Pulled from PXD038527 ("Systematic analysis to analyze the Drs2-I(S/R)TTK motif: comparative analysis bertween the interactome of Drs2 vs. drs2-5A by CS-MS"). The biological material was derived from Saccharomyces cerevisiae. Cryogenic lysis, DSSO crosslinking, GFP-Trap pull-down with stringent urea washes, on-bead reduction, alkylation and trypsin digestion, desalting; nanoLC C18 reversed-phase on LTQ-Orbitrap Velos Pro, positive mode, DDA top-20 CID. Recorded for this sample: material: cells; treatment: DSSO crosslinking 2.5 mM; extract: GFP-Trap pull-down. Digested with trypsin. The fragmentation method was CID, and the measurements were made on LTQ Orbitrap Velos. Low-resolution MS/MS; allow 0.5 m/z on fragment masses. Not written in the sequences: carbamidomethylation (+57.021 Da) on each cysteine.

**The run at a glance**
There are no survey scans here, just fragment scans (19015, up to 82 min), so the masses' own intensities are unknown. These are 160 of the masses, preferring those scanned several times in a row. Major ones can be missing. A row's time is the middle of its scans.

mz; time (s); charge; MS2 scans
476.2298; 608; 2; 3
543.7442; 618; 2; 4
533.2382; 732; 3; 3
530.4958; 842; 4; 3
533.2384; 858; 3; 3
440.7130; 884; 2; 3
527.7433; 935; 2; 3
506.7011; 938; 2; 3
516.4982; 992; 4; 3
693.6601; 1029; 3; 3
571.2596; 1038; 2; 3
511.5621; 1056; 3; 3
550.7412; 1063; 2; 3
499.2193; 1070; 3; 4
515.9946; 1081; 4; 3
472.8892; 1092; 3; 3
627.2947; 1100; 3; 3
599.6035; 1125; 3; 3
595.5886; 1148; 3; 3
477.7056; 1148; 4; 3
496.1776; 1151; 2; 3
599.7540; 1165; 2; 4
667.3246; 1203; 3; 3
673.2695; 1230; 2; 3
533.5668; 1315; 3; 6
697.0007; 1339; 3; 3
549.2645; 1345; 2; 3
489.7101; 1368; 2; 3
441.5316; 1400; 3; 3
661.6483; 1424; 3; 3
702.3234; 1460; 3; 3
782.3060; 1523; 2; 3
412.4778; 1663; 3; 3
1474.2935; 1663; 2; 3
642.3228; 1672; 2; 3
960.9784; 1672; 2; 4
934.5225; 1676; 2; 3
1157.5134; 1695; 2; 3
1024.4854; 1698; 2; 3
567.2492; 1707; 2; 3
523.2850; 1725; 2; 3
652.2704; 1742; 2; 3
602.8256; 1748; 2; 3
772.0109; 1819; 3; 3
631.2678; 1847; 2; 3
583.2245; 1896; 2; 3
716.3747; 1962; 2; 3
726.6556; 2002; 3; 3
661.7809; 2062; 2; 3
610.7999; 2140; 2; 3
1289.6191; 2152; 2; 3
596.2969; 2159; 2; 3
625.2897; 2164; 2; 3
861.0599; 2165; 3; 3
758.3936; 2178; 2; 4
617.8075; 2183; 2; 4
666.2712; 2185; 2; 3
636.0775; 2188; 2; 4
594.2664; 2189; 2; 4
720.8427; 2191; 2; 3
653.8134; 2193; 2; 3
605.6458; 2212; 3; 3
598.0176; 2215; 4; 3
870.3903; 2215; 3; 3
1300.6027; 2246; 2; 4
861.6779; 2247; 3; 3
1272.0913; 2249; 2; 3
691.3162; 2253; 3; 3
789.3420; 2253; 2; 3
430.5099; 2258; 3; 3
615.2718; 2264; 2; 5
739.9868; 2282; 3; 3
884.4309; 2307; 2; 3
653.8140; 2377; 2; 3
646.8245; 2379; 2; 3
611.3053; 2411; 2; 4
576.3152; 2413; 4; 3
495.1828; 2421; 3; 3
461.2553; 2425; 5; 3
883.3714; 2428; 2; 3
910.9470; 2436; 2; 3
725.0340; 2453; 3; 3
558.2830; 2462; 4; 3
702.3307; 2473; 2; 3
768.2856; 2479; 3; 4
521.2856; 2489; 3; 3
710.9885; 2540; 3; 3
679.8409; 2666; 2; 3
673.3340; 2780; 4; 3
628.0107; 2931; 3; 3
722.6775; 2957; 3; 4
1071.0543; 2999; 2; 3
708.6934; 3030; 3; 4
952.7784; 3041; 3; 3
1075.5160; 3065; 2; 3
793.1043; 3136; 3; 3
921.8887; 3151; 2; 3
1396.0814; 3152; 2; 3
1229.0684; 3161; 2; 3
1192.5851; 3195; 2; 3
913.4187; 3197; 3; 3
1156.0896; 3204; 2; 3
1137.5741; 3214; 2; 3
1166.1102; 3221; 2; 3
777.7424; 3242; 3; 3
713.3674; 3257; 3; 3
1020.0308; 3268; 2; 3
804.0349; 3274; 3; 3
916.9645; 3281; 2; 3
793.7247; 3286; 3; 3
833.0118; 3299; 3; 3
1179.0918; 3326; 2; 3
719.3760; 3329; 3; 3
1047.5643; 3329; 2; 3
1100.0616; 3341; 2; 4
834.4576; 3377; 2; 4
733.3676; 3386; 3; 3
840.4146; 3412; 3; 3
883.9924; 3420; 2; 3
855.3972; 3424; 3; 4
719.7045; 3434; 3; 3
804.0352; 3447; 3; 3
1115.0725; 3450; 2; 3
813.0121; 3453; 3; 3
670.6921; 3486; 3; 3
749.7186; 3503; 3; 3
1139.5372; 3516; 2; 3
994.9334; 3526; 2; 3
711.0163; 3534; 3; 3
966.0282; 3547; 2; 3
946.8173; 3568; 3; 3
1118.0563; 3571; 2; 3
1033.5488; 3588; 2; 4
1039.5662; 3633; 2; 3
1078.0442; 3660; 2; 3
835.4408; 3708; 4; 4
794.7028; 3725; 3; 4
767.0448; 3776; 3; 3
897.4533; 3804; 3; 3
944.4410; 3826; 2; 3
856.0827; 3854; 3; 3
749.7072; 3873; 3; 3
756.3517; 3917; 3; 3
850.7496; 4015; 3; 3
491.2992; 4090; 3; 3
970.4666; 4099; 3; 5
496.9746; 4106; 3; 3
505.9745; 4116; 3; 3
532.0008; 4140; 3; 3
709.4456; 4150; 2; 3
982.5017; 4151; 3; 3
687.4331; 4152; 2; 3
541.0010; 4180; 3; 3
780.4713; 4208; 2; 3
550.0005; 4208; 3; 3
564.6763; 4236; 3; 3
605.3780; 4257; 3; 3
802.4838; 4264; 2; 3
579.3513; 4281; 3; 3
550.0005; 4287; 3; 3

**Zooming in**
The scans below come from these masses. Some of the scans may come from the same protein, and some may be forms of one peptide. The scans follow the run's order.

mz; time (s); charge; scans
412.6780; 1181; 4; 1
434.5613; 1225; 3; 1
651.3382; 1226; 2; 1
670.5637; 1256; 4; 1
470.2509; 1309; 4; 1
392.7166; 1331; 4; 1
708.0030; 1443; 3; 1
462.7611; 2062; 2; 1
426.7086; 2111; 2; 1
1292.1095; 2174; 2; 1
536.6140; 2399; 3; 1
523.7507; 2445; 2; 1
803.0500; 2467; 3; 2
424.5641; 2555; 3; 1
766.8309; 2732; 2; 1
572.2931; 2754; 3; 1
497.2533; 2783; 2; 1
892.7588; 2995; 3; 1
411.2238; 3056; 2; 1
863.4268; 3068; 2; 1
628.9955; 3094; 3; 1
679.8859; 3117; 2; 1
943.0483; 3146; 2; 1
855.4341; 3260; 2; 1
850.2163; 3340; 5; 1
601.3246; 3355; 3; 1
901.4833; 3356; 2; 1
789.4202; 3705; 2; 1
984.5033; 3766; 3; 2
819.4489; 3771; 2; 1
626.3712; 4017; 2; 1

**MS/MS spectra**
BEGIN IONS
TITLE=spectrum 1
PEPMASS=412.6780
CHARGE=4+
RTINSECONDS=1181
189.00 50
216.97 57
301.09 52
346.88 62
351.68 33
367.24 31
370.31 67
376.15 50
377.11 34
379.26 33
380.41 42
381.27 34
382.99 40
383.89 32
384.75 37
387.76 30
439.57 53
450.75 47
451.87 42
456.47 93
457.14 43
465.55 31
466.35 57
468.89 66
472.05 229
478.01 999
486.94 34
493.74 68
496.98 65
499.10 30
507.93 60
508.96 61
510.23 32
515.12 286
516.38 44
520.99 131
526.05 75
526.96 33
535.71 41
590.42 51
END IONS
Potential peptides: {"SEDHENDEEM(ox)IKR": "90%"}
Marked peaks:
y11+++	478.01
y12-H2O+++	515.12
y11-H2O+++	472.05
y12+++	520.99

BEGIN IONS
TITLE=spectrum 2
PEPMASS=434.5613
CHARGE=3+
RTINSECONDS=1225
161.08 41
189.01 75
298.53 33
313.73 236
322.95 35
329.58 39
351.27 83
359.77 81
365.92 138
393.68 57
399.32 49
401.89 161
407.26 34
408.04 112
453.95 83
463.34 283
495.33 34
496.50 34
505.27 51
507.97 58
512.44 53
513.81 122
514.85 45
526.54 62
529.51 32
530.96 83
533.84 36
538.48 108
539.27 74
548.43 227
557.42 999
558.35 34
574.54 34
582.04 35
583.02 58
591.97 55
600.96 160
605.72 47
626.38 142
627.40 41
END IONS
Potential peptides: {"TSSTPTTPERPK": "99%"}
Marked peaks:
y10++	557.42
y8++	463.34
y5++	313.73
y10-H2O++	548.43
y11++	600.96
y5	626.38
y9++	513.81
b2	189.01
y5 13C	627.40
a2	161.08

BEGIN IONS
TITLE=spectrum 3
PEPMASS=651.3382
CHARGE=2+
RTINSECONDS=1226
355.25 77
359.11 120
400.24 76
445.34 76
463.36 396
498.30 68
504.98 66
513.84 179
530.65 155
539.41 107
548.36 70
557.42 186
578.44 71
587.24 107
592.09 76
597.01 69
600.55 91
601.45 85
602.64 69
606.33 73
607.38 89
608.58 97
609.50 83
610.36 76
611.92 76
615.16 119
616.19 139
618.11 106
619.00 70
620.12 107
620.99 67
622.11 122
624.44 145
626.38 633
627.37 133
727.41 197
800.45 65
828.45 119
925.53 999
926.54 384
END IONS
Same neutral mass as scan 2, in a different charge state and at about the same time. The peaks in common include that scan's y5, y8++ and y9++.
Potential peptides: {"TSSTPTTPERPK": "99%"}
Marked peaks:
y8	925.53
y5	626.38
y8++	463.36
y8 13C	926.54
y6	727.41
y10++ or b6-H2O	557.42
y9++	513.84
y5 13C	627.37
b4-H2O	359.11
y7	828.45
y3	400.24

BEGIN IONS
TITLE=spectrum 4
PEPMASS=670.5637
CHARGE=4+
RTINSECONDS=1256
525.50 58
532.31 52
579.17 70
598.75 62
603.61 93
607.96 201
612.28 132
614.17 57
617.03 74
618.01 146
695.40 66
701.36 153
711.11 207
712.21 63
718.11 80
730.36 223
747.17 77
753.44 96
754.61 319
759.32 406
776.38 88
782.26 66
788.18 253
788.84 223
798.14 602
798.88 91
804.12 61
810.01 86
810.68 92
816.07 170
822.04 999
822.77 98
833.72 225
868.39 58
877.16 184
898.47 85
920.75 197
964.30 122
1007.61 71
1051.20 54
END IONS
Potential peptides: {"TDTSSSSSSSSASSVSAHQPTQEKPAK": "99%"}
Marked peaks:
y25+++	822.04
y15++	798.14
y14++	754.61
y24+++	788.18
y16++	833.72
y22+++	730.36
y13++	711.11
y18++	920.75
y17++	877.16
y11++	618.01
y19++	964.30
b8	753.44
y8	898.47
y20++	1007.61
b6	579.17
y18+++	614.17
y21++	1051.20

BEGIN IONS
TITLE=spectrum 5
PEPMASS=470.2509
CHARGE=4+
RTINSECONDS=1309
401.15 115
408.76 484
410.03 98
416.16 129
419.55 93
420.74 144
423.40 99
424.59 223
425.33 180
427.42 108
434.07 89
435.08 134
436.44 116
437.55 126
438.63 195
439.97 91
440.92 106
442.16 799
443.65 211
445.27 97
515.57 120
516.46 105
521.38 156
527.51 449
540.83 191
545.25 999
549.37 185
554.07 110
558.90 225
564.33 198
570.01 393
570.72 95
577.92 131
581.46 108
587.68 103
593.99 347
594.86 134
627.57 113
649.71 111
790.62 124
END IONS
Potential peptides: {"VAKPTQHSTLHESISSR": "98%"}
Marked peaks:
y14+++	527.51
y15+++	570.01
y16+++	593.99
y10++	558.90
y5	549.37
b8++	425.33
y14++	790.62
y9++	515.57
y11++	627.57

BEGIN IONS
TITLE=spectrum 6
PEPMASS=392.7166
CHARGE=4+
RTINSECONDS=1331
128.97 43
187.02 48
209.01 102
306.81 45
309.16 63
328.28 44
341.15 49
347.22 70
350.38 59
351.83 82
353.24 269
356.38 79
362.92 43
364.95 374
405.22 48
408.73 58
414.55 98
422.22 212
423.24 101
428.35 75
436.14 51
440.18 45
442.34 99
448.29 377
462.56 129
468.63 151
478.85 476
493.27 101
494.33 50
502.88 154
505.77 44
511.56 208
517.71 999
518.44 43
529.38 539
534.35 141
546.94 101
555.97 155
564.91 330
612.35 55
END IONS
Potential peptides: {"QPTIATTDKPDRPK": "99%"}
Marked peaks:
y9++	529.38
y8++ or b9++	478.85
y12+++	448.29
y10++	564.91
y9+++	353.24
b4-H2O	422.22
y10-H2O++	555.97
b2-NH3	209.01
b5-H2O	493.27
b12+++ or y12-H2O+++	442.34
b8++ or y11+++	414.55
y7++	428.35
b3-H2O	309.16
b4	440.18

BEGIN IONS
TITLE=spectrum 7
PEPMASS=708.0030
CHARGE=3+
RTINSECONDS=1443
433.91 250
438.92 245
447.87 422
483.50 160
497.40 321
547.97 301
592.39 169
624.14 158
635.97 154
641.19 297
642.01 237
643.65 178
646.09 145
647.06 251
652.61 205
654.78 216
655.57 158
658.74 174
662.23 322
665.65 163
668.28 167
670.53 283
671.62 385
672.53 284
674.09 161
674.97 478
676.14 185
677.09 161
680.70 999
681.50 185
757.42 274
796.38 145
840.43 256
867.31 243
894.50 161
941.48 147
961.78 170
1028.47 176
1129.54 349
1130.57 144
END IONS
Potential peptides: {"RSQQGLSHVTSTGSSSSMER": "90%"}
Marked peaks:
b8++	447.87
y11	1129.54
b9++	497.40
b10++	547.97
b13++ or b6	670.53
b7 or b15++	757.42
y8	840.43
y10	1028.47
b8	894.50
y9	941.48
y11 13C	1130.57

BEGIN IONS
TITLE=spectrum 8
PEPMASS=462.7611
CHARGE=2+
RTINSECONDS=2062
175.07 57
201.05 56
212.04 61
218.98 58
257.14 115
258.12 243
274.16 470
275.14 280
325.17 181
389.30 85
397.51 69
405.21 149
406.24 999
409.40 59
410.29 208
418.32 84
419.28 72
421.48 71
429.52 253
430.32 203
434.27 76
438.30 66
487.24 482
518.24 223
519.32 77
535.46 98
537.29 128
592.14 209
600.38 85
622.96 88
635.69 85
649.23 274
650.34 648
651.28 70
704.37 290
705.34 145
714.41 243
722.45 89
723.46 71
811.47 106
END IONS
Potential peptides: {"LPNIPDQK": "99%"}
Marked peaks:
y7++	406.24
b6	650.34
y4	487.24
y2	275.14
y6	714.41
y2-NH3	258.12
b5-NH3	518.24
a4	410.29
b3	325.17
y2-H2O	257.14
y7	811.47
b5	535.46
y5	600.38
b5-NH3 13C	519.32
b6 13C	651.28
b4	438.30

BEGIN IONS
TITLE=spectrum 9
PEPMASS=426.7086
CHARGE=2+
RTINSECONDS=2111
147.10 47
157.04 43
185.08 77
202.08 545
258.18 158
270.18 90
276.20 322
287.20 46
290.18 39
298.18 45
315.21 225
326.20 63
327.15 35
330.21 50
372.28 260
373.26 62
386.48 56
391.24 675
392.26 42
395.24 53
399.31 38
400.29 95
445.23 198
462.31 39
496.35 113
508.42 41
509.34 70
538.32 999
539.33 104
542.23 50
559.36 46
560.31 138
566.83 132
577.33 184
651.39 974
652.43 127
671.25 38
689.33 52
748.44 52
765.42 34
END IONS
Potential peptides: {"SNLFDEK": "99%"}
Marked peaks:
y4	538.32
y5	651.39
y3	391.24
b2	202.08
y2	276.20
b3	315.21
b4-NH3	445.23
b5	577.33
y2-H2O	258.18
b5-NH3	560.31
y5 13C	652.43
y4 13C	539.33
b2-NH3	185.08
y5++	326.20
b6-NH3	689.33
y6-NH3	748.44
y1	147.10
b5-H2O	559.36
a3	287.20
b3-NH3	298.18
y3 13C	392.26
b4	462.31
y6	765.42

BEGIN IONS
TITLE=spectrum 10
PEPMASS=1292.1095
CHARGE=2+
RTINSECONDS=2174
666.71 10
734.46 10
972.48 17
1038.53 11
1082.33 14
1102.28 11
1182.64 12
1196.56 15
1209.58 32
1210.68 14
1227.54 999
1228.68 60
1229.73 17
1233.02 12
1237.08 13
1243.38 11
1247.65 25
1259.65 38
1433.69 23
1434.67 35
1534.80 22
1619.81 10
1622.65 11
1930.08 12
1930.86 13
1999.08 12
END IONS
Potential peptides: no peptide assigned

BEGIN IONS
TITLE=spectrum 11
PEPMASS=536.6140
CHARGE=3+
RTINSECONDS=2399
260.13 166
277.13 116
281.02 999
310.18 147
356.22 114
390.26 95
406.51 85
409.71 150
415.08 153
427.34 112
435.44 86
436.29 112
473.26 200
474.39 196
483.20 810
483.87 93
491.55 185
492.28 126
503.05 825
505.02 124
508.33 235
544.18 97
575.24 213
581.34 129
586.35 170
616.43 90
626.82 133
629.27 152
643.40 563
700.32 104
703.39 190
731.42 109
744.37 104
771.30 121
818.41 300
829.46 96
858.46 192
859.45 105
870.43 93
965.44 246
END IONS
Potential peptides: {"GKAVSTVFDQDELAK": "99%"}
Marked peaks:
y8++	483.20
b7	643.40
y7	818.41
y8	965.44
b10-H2O++	508.33
y5	575.24
y6	703.39
y7++	409.71
y11++	626.82
b4	356.22
b14++	731.42
b6	544.18

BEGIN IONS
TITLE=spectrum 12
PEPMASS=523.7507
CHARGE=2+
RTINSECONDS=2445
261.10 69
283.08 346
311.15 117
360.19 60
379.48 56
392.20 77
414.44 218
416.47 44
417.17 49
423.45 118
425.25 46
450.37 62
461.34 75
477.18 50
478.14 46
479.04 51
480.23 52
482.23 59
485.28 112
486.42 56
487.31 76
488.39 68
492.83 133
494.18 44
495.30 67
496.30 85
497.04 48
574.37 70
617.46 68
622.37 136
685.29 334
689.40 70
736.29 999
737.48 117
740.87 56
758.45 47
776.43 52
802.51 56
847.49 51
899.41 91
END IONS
Potential peptides: {"FYNDFVNK": "99%"}
Marked peaks:
y6	736.29
a2	283.08
y5	622.37
b2	311.15
y6 13C	737.48
y7	899.41
y2	261.10
y7++	450.37
y3	360.19
b3	425.25

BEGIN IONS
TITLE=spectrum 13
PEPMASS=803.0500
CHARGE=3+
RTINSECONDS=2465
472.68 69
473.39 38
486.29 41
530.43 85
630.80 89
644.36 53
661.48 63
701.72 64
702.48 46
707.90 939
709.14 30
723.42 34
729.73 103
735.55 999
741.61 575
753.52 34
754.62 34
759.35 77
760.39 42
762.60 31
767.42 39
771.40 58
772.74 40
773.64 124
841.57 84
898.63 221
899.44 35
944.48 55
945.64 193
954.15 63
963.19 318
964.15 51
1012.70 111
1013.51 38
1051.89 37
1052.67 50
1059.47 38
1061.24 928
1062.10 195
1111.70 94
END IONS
Potential peptides: {"ANTPVENSSSVFDN(deam)GKDSAPLTR": "95%"}
Marked peaks:
y20+++	707.90
y20++	1061.24
y21+++	741.61
y18++	963.19
y17++	898.63
y19++	1012.70
y21++	1111.70
y10++	530.43
y16++	841.57
y7	759.35
y12++	661.48
y9	944.48
y6	644.36
y7 13C	760.39
y4	486.29
y10	1059.47

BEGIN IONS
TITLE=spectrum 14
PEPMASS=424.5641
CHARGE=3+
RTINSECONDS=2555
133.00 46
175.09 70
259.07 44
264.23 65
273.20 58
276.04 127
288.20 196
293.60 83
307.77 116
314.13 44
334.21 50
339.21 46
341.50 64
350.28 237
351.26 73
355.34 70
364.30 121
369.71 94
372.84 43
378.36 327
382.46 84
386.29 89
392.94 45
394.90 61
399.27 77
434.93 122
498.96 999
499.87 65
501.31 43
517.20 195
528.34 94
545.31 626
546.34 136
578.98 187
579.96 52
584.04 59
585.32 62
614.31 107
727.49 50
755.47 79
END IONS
Potential peptides: {"DCKIPLQELR": "99%"}
Marked peaks:
y8++	498.96
y4	545.31
y6++	378.36
y2	288.20
b4	517.20
y9++	578.98
y4 13C	546.34
b2	276.04
y7++	434.93
b6++	364.30
b5++	307.77
b5	614.31
y6-NH3++ or y6-H2O++	369.71
y4-NH3	528.34
y9+++ or b3-H2O	386.29
y6	755.47
y3-H2O	399.27
y1	175.09
y4++	273.20
b6	727.49

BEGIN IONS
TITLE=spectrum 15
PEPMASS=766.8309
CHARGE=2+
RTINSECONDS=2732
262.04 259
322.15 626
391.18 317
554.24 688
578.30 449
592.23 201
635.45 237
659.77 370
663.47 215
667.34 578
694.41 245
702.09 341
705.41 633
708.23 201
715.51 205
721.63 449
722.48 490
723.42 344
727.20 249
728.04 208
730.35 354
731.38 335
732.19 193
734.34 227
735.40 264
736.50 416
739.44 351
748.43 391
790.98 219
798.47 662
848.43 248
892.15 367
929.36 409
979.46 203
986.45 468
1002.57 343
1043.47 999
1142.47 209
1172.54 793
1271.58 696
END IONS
Potential peptides: {"TCVEGGMMLYSER": "99%"}
Marked peaks:
y9	1043.47
y10	1172.54
y11	1271.58
y4	554.24
y6	798.47
y5	667.34
y8	986.45
y7	929.36
y3	391.18
b7	735.40
b2	262.04
b8-H2O	848.43
b10	1142.47
b9	979.46

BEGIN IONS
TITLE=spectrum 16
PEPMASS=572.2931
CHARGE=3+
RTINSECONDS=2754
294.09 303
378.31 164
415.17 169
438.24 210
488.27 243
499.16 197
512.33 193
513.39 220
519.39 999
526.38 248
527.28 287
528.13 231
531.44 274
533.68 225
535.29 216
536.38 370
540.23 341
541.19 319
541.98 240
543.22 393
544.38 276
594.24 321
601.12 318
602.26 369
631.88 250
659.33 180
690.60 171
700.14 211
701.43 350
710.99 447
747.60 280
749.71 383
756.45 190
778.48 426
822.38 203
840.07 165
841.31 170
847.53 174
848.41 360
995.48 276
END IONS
Potential peptides: {"HVELDPTTYQVDLGK": "80%"}
Marked peaks:
b5	594.24
b13-H2O++	747.60
y5	531.44
b12++	700.14
b8-H2O++	438.24
y7	822.38
b13++	756.45
y6	659.33
y4-NH3	415.17

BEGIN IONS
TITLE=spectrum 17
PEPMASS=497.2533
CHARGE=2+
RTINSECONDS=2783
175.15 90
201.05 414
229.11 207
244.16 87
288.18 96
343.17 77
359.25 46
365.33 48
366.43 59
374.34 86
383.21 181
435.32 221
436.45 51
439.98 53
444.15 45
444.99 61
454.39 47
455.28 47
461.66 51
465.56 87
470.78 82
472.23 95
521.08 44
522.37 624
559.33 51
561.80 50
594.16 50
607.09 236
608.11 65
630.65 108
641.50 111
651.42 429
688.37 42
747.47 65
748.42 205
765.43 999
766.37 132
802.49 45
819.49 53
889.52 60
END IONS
Potential peptides: {"DLNESFLR": "99%"}
Marked peaks:
y6	765.43
y4	522.37
y5	651.42
a2	201.05
y3	435.32
b2	229.11
y6-NH3	748.42
y6++	383.21
y6 13C	766.37
y2	288.18
b4	472.23
y1	175.15
y6-H2O++	374.34
b3	343.17
y6-H2O	747.47
y7++	439.98
b7	819.49
b5	559.33
y3 13C	436.45
b4-NH3	455.28
b7-NH3	802.49
a4	444.15
b6-H2O	688.37

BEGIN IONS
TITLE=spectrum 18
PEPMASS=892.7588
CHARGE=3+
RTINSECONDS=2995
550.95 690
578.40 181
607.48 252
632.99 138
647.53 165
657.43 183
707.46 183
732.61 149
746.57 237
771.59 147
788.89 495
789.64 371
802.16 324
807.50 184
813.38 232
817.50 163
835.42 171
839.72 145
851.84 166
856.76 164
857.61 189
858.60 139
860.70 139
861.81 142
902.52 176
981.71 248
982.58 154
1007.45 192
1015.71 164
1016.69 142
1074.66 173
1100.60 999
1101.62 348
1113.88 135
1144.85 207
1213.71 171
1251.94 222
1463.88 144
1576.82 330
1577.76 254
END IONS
Potential peptides: {"FTDSPVCSLQEAQLPQETANADVR": "90%"}
Marked peaks:
y10	1100.60
y10++	550.95
b14++	788.89
y10 13C	1101.62
b14	1576.82
b14 13C	1577.76
y11++	607.48
y7	746.57
b23++	1251.94
b21++	1144.85
b9	1007.45
b7	807.50
y15++	835.42
y11	1213.71
y18++	1015.71
b13++	732.61
y14++	771.59
b11++	632.99
y20++	1113.88

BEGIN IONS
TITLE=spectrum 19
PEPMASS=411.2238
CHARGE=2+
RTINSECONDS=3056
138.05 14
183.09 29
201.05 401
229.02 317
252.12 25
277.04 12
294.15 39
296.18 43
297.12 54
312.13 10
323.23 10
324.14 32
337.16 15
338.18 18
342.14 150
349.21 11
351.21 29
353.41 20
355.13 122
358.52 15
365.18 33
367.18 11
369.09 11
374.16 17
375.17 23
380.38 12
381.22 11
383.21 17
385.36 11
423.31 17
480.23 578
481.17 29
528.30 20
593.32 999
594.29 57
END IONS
Potential peptides: {"DLLGEFK": "99%"}
Marked peaks:
y5	593.32
y4	480.23
a2	201.05
b2	229.02
b3	342.14
y5 13C	594.29
y5++	297.12
y2	294.15
b3-H2O	324.14
y4 13C	481.17
b5	528.30

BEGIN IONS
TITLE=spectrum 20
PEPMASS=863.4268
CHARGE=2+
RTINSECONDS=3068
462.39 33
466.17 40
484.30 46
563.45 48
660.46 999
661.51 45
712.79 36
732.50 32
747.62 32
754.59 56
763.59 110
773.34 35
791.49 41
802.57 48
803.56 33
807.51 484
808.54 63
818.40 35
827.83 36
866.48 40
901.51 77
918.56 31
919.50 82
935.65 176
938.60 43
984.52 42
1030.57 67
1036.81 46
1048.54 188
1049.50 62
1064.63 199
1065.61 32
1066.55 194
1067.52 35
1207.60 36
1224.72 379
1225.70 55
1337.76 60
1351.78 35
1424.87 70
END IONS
Potential peptides: {"SLTSLCEQFPTSSLR": "99%"}
Marked peaks:
y6	660.46
y7	807.51
y10	1224.72
y9	1064.63
b9	1066.55
b9-H2O	1048.54
y8	935.65
y13++	763.59
b8	919.50
b8-H2O	901.51
y12	1424.87
y7 13C	808.54
y11	1337.76
y10 13C	1225.70
y5	563.45
b5-H2O	484.30
y6 13C	661.51
b7	791.49
y10-NH3	1207.60
b12	1351.78
b9 13C	1067.52
y4	462.39
y9 13C	1065.61
y8-NH3	918.56

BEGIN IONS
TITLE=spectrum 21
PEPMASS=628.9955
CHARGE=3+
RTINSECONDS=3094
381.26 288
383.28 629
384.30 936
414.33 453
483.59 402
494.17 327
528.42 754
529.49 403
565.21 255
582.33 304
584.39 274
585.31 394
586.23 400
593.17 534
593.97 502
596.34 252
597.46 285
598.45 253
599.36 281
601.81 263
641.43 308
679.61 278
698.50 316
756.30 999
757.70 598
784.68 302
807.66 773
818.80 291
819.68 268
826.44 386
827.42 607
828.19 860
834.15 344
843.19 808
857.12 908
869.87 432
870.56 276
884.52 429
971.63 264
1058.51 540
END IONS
Potential peptides: {"SLKQQLESSQDIFFSK": "99%"}
Marked peaks:
y6	756.30
y14++	843.19
y4	528.42
b7	827.42
y9	1058.51
b7++	414.33
b15++	869.87
y7	884.52
b5	585.31
b14++	826.44
b6	698.50
y5	641.43
y3	381.26
b12++	679.61
y8	971.63
b10++	565.21

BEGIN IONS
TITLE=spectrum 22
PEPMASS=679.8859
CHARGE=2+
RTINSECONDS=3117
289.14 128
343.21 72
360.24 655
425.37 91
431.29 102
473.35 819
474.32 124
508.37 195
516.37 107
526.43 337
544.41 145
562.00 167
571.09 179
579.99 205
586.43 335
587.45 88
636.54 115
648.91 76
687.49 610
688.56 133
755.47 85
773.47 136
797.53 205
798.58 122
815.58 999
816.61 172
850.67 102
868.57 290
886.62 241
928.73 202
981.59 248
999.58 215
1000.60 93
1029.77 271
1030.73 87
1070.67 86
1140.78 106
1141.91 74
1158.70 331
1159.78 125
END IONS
Potential peptides: {"TVETLQTLIANR": "99%"}
Marked peaks:
y7	815.58
y4	473.35
y3	360.24
y6	687.49
b5-H2O	526.43
y5	586.43
y10	1158.70
b8-H2O	868.57
y9	1029.77
b9-H2O	981.59
b8	886.62
b9	999.58
y10++	579.99
y7-H2O	797.53
y8	928.73
y7 13C	816.61
b5	544.41
b7	773.47
y6 13C	688.56
y2	289.14
y10 13C	1159.78
y4 13C	474.32
y7-H2O 13C	798.58
a5	516.37
y10-H2O	1140.78
b4	431.29
b9 13C	1000.60
y5 13C	587.45
y9 13C	1030.73
b10	1070.67
b7-H2O	755.47
y10-H2O 13C	1141.91
y3-NH3	343.21

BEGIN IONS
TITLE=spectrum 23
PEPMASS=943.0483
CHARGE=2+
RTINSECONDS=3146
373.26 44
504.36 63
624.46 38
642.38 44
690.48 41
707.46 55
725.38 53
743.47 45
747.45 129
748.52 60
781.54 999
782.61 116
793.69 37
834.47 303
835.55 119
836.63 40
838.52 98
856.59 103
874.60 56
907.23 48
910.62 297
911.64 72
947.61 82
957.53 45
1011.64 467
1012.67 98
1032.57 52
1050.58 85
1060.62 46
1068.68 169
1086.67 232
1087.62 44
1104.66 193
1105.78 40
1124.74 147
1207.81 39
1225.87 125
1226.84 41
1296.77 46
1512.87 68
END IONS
Potential peptides: {"ITTATTATLTEPPTIIIK": "90%"}
Marked peaks:
y7	781.54
y9	1011.64
y8	910.62
b11-H2O	1086.67
b11	1104.66
y10	1124.74
y11	1225.87
y7 13C	782.61
b9-H2O	856.59
y9 13C	1012.67
a10	947.61
y8 13C	911.64
b15	1512.87
b9	874.60
y12	1296.77
b10-H2O	957.53
b8-H2O	743.47
b7-H2O	642.38
y3	373.26
y13-H2O++	690.48
y11 13C	1226.84
b11 13C	1105.78
y11-H2O	1207.81

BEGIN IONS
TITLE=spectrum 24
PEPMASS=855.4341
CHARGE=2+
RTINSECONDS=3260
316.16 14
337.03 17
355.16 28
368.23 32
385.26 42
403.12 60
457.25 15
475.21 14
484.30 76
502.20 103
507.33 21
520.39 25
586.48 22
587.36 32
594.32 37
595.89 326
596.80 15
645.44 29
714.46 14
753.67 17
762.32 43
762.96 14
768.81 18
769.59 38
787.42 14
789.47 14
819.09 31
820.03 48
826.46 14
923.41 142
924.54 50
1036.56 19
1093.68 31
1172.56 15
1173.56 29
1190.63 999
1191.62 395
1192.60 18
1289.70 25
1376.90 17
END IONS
Potential peptides: {"SVFSVPGLSNQSFQGR": "99%"}
Marked peaks:
y11	1190.63
y11 13C	1191.62
y11++	595.89
y8	923.41
b5-H2O	502.20
b4-H2O	403.12
y8 13C	924.54
y14++	762.32
b8-H2O	769.59
y5	594.32
y10	1093.68
y12++	645.44
y11-NH3	1173.56
b5	520.39
y12	1289.70
y4	507.33
b3-H2O	316.16

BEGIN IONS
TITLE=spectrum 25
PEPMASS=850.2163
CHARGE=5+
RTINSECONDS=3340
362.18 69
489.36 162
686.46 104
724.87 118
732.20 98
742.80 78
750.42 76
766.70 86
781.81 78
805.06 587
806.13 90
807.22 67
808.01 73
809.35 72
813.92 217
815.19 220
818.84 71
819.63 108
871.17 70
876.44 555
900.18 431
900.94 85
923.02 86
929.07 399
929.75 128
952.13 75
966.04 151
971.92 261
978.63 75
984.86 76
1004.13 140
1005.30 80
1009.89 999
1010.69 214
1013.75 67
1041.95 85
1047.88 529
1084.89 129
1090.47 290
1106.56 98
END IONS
Potential peptides: {"IVTEDCFLQIDQSAITGESLAVDKHYGDQTFSSSTVKR via the M+1 peak": "40%", "IVTEDCFLQIDQSAITGESLAVDKHYGDQ(deam)TFSSSTVKR": "30%", "IVTEDCFLQIDQ(deam)SAITGESLAVDKHYGDQTFSSSTVKR": "5%", "IVTEDCFLQ(deam)IDQSAITGESLAVDKHYGDQTFSSSTVKR": "5%"}
Marked peaks, assuming the first:
y28+++	1009.89
y22+++	805.06
y24+++	876.44
y29+++	1047.88
y25+++	900.18
y26+++	929.07
y30+++	1090.47
b9	1106.56
y20+++	742.80
y15++	871.17
y18++	1013.75

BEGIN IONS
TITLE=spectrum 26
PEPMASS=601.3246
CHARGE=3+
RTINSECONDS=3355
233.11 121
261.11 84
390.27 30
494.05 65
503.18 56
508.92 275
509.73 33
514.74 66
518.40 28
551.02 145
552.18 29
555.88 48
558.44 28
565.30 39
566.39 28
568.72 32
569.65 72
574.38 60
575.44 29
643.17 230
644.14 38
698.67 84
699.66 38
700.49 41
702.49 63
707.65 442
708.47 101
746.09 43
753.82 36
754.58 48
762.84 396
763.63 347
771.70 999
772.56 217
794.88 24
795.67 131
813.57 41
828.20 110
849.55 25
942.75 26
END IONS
Potential peptides: {"FLQELANHFQLINSK": "99%"}
Marked peaks:
y13++	771.70
y12++	707.65
y13-H2O+++	508.92
y11++	643.17
y9++ or b9++	551.02
a2	233.11
y14++	828.20
b2	261.11
y12-H2O++	698.67
y8++	494.05
y5	574.38
y5 13C	575.44
b4	518.40
y7	849.55

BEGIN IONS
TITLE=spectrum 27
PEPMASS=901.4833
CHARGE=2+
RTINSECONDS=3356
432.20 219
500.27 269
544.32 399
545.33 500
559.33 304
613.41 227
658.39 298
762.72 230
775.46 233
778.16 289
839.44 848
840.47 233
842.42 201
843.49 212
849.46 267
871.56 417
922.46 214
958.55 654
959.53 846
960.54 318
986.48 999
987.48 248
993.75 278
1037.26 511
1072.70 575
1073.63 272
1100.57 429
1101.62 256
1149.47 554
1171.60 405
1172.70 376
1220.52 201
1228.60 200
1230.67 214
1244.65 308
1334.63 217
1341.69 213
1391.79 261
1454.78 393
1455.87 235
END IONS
Potential peptides: {"FLQELANHFQLINSK": "99%"}
Marked peaks:
y8	986.48
y9	1100.57
y10	1171.60
b12	1454.78
y10 13C	1172.70
b4-H2O	500.27
y7	849.46
y9 13C	1101.62
y8 13C	987.48
b12 13C	1455.87
b5-H2O	613.41
b11	1341.69
b10	1228.60

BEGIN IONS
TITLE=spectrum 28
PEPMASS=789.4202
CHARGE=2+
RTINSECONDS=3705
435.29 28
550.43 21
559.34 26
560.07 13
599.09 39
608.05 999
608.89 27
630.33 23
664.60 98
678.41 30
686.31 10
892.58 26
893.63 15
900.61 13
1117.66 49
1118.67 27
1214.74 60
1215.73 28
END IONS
Potential peptides: {"YSLPPQTIQDLFR": "99%"}
Marked peaks:
y10++	608.05
y11++	664.60
y10	1214.74
y9	1117.66
y10-H2O++	599.09
y5	678.41
y3	435.29
y10 13C	1215.73
y9 13C	1118.67
y9++	559.34
y7	892.58
y4	550.43
y7 13C	893.63
b8	900.61

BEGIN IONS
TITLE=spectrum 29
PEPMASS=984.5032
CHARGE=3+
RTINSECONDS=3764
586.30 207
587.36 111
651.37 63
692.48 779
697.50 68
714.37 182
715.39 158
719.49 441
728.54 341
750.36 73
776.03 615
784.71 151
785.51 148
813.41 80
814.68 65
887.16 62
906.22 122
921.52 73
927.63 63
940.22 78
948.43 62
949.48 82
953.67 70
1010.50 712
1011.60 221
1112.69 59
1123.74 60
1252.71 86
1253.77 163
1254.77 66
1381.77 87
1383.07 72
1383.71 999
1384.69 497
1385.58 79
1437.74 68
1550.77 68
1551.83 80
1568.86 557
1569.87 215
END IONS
Potential peptides: {"ALQLTQQTNIENTIPYIPYVGMSSNR": "60%"}
Marked peaks:
y12	1383.71
y12++	692.48
y9	1010.50
b14-H2O++	776.03
b14	1568.86
y12 13C	1384.69
b13-H2O++	719.49
b13++	728.54
y9 13C	1011.60
b14 13C	1569.87
b14++	784.71
b16-H2O++	906.22
b14-NH3	1551.83
y7	750.36
b13-H2O	1437.74
b14-H2O	1550.77
y6	651.37
y10	1123.74

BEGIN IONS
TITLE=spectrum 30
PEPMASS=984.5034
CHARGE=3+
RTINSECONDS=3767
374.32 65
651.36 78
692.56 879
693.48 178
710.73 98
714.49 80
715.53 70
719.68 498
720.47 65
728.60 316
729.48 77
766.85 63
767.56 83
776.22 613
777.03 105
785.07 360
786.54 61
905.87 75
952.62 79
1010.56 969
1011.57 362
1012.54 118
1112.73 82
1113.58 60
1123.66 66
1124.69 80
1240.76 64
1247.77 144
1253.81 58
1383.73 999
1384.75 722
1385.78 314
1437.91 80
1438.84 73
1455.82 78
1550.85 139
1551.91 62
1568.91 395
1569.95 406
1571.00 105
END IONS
Potential peptides: {"ALQLTQQTNIENTIPYIPYVGMSSNR": "60%"}
Marked peaks:
y12	1383.73
y9	1010.56
y12++	692.56
y12 13C	1384.75
b14-H2O++	776.22
b13-H2O++	719.68
b14 13C	1569.95
b14	1568.91
y9 13C	1011.57
b14++	785.07
b13++	728.60
b14-H2O	1550.85
b13-H2O	1437.91
b13	1455.82
y6	651.36
b13-H2O 13C	1438.84
y10	1123.66
b11	1240.76

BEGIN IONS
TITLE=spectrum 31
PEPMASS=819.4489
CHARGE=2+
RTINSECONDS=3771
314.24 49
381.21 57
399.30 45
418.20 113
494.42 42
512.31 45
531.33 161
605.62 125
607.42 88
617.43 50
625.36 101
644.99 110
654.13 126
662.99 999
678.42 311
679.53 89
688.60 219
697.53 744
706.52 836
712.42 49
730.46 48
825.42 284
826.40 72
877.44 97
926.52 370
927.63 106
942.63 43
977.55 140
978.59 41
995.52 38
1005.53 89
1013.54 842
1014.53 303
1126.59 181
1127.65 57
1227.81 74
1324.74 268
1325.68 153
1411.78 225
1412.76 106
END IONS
Potential peptides: {"ILSPTLSTFFINER": "99%"}
Marked peaks:
y11++	662.99
y8	1013.54
y12++	706.52
y12-H2O++	697.53
y7	926.52
y5	678.42
y8 13C	1014.53
y6	825.42
y11	1324.74
y12	1411.78
y9	1126.59
y4	531.33
y11 13C	1325.68
y3	418.20
y12 13C	1412.76
y7 13C	927.63
b6	625.36
y5 13C	679.53
b6-H2O	607.42
y10	1227.81
y6 13C	826.40
y9 13C	1127.65
b7	712.42
b3	314.24
b5	512.31
b9-H2O	942.63
b5-H2O	494.42
y8-H2O	995.52

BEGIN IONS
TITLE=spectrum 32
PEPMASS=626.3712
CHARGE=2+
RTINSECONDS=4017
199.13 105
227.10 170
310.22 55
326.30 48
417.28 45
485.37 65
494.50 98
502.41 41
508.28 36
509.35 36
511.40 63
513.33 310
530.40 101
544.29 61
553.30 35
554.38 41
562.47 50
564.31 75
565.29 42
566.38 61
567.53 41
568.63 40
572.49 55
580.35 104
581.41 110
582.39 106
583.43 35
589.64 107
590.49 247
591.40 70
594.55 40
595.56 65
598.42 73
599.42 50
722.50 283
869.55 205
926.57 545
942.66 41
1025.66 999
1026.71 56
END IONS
Potential peptides: {"LIVGFLDALYK": "99%"}
Marked peaks:
y9	1025.66
y8	926.57
y9++	513.33
y6	722.50
y7	869.55
b2	227.10
a2	199.13
b5	530.40
y4	494.50
y9 13C	1026.71
y2	310.22
b3	326.30
b9	942.66
a5	502.41

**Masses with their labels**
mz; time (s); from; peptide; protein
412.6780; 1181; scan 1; SEDHENDEEM(ox)IKR; VPS13
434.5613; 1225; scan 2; TSSTPTTPERPK; RGD3
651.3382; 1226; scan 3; TSSTPTTPERPK; RGD3
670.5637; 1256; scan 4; TDTSSSSSSSSASSVSAHQPTQEKPAK; PMA1
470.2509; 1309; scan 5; VAKPTQHSTLHESISSR; ESC1
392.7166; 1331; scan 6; QPTIATTDKPDRPK; TRS23
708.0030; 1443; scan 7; RSQQGLSHVTSTGSSSSMER; SMI1
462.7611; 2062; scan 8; LPNIPDQK; SMI1
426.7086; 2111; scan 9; SNLFDEK; TRS23
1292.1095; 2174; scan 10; not assigned; -
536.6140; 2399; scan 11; GKAVSTVFDQDELAK; SEC18
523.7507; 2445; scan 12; FYNDFVNK; RGD3
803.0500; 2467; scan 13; ANTPVENSSSVFDN(deam)GKDSAPLTR; RGD3
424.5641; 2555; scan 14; DCKIPLQELR; RGD3
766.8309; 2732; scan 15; TCVEGGMMLYSER; SEC18
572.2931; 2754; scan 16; HVELDPTTYQVDLGK (uncertain); DPL1, if the peptide is right
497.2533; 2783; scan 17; DLNESFLR; RGD3
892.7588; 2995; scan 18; FTDSPVCSLQEAQLPQETANADVR; RGD3
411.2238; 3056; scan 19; DLLGEFK; RGD3
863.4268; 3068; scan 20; SLTSLCEQFPTSSLR; RGD3
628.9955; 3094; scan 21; SLKQQLESSQDIFFSK; RGD3
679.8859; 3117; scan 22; TVETLQTLIANR; RGD3
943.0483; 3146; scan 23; ITTATTATLTEPPTIIIK; RGD3
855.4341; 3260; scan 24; SVFSVPGLSNQSFQGR; RGD3
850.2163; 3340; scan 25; IVTEDCFLQIDQSAITGESLAVDKHYGDQTFSSSTVKR via the M+1 peak (only a guess); PMA1, if the peptide is right
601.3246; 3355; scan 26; FLQELANHFQLINSK; RGD3
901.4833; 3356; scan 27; FLQELANHFQLINSK; RGD3
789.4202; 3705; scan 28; YSLPPQTIQDLFR; RGD3
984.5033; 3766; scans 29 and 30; ALQLTQQTNIENTIPYIPYVGMSSNR (uncertain); TRS23, if the peptide is right
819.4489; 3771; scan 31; ILSPTLSTFFINER; RGD3
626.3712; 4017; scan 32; LIVGFLDALYK; DPL1

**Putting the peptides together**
- Scans 2, 3, 12, 13, 14, 17, 18, 19, 20, 21, 22, 23, 24, 26, 27, 28 and 31: 15 peptides of Rho-GTPase-activating protein RGD3 (RGD3, P38870). These scans cover residues 66-73, 114-131, 171-193, 232-247, 378-393, 440-463, 553-559, 617-659, 686-729 and 757-768 of its 785 residues.
- Scans 6 and 9: 2 peptides of Trafficking protein particle complex subunit 23 (TRS23, Q03784). These scans cover residues 152-165 and 204-210 of its 219 residues. Scans 29 and 30 may belong here too.
- Scans 7 and 8: 2 peptides of Cell wall assembly regulator SMI1 (SMI1, P32566). These scans cover residues 187-206 and 214-221 of its 505 residues.
- Scans 11 and 15: 2 peptides of Vesicular-fusion protein SEC18 (SEC18, P18759). These scans cover residues 127-141 and 522-534 of its 758 residues.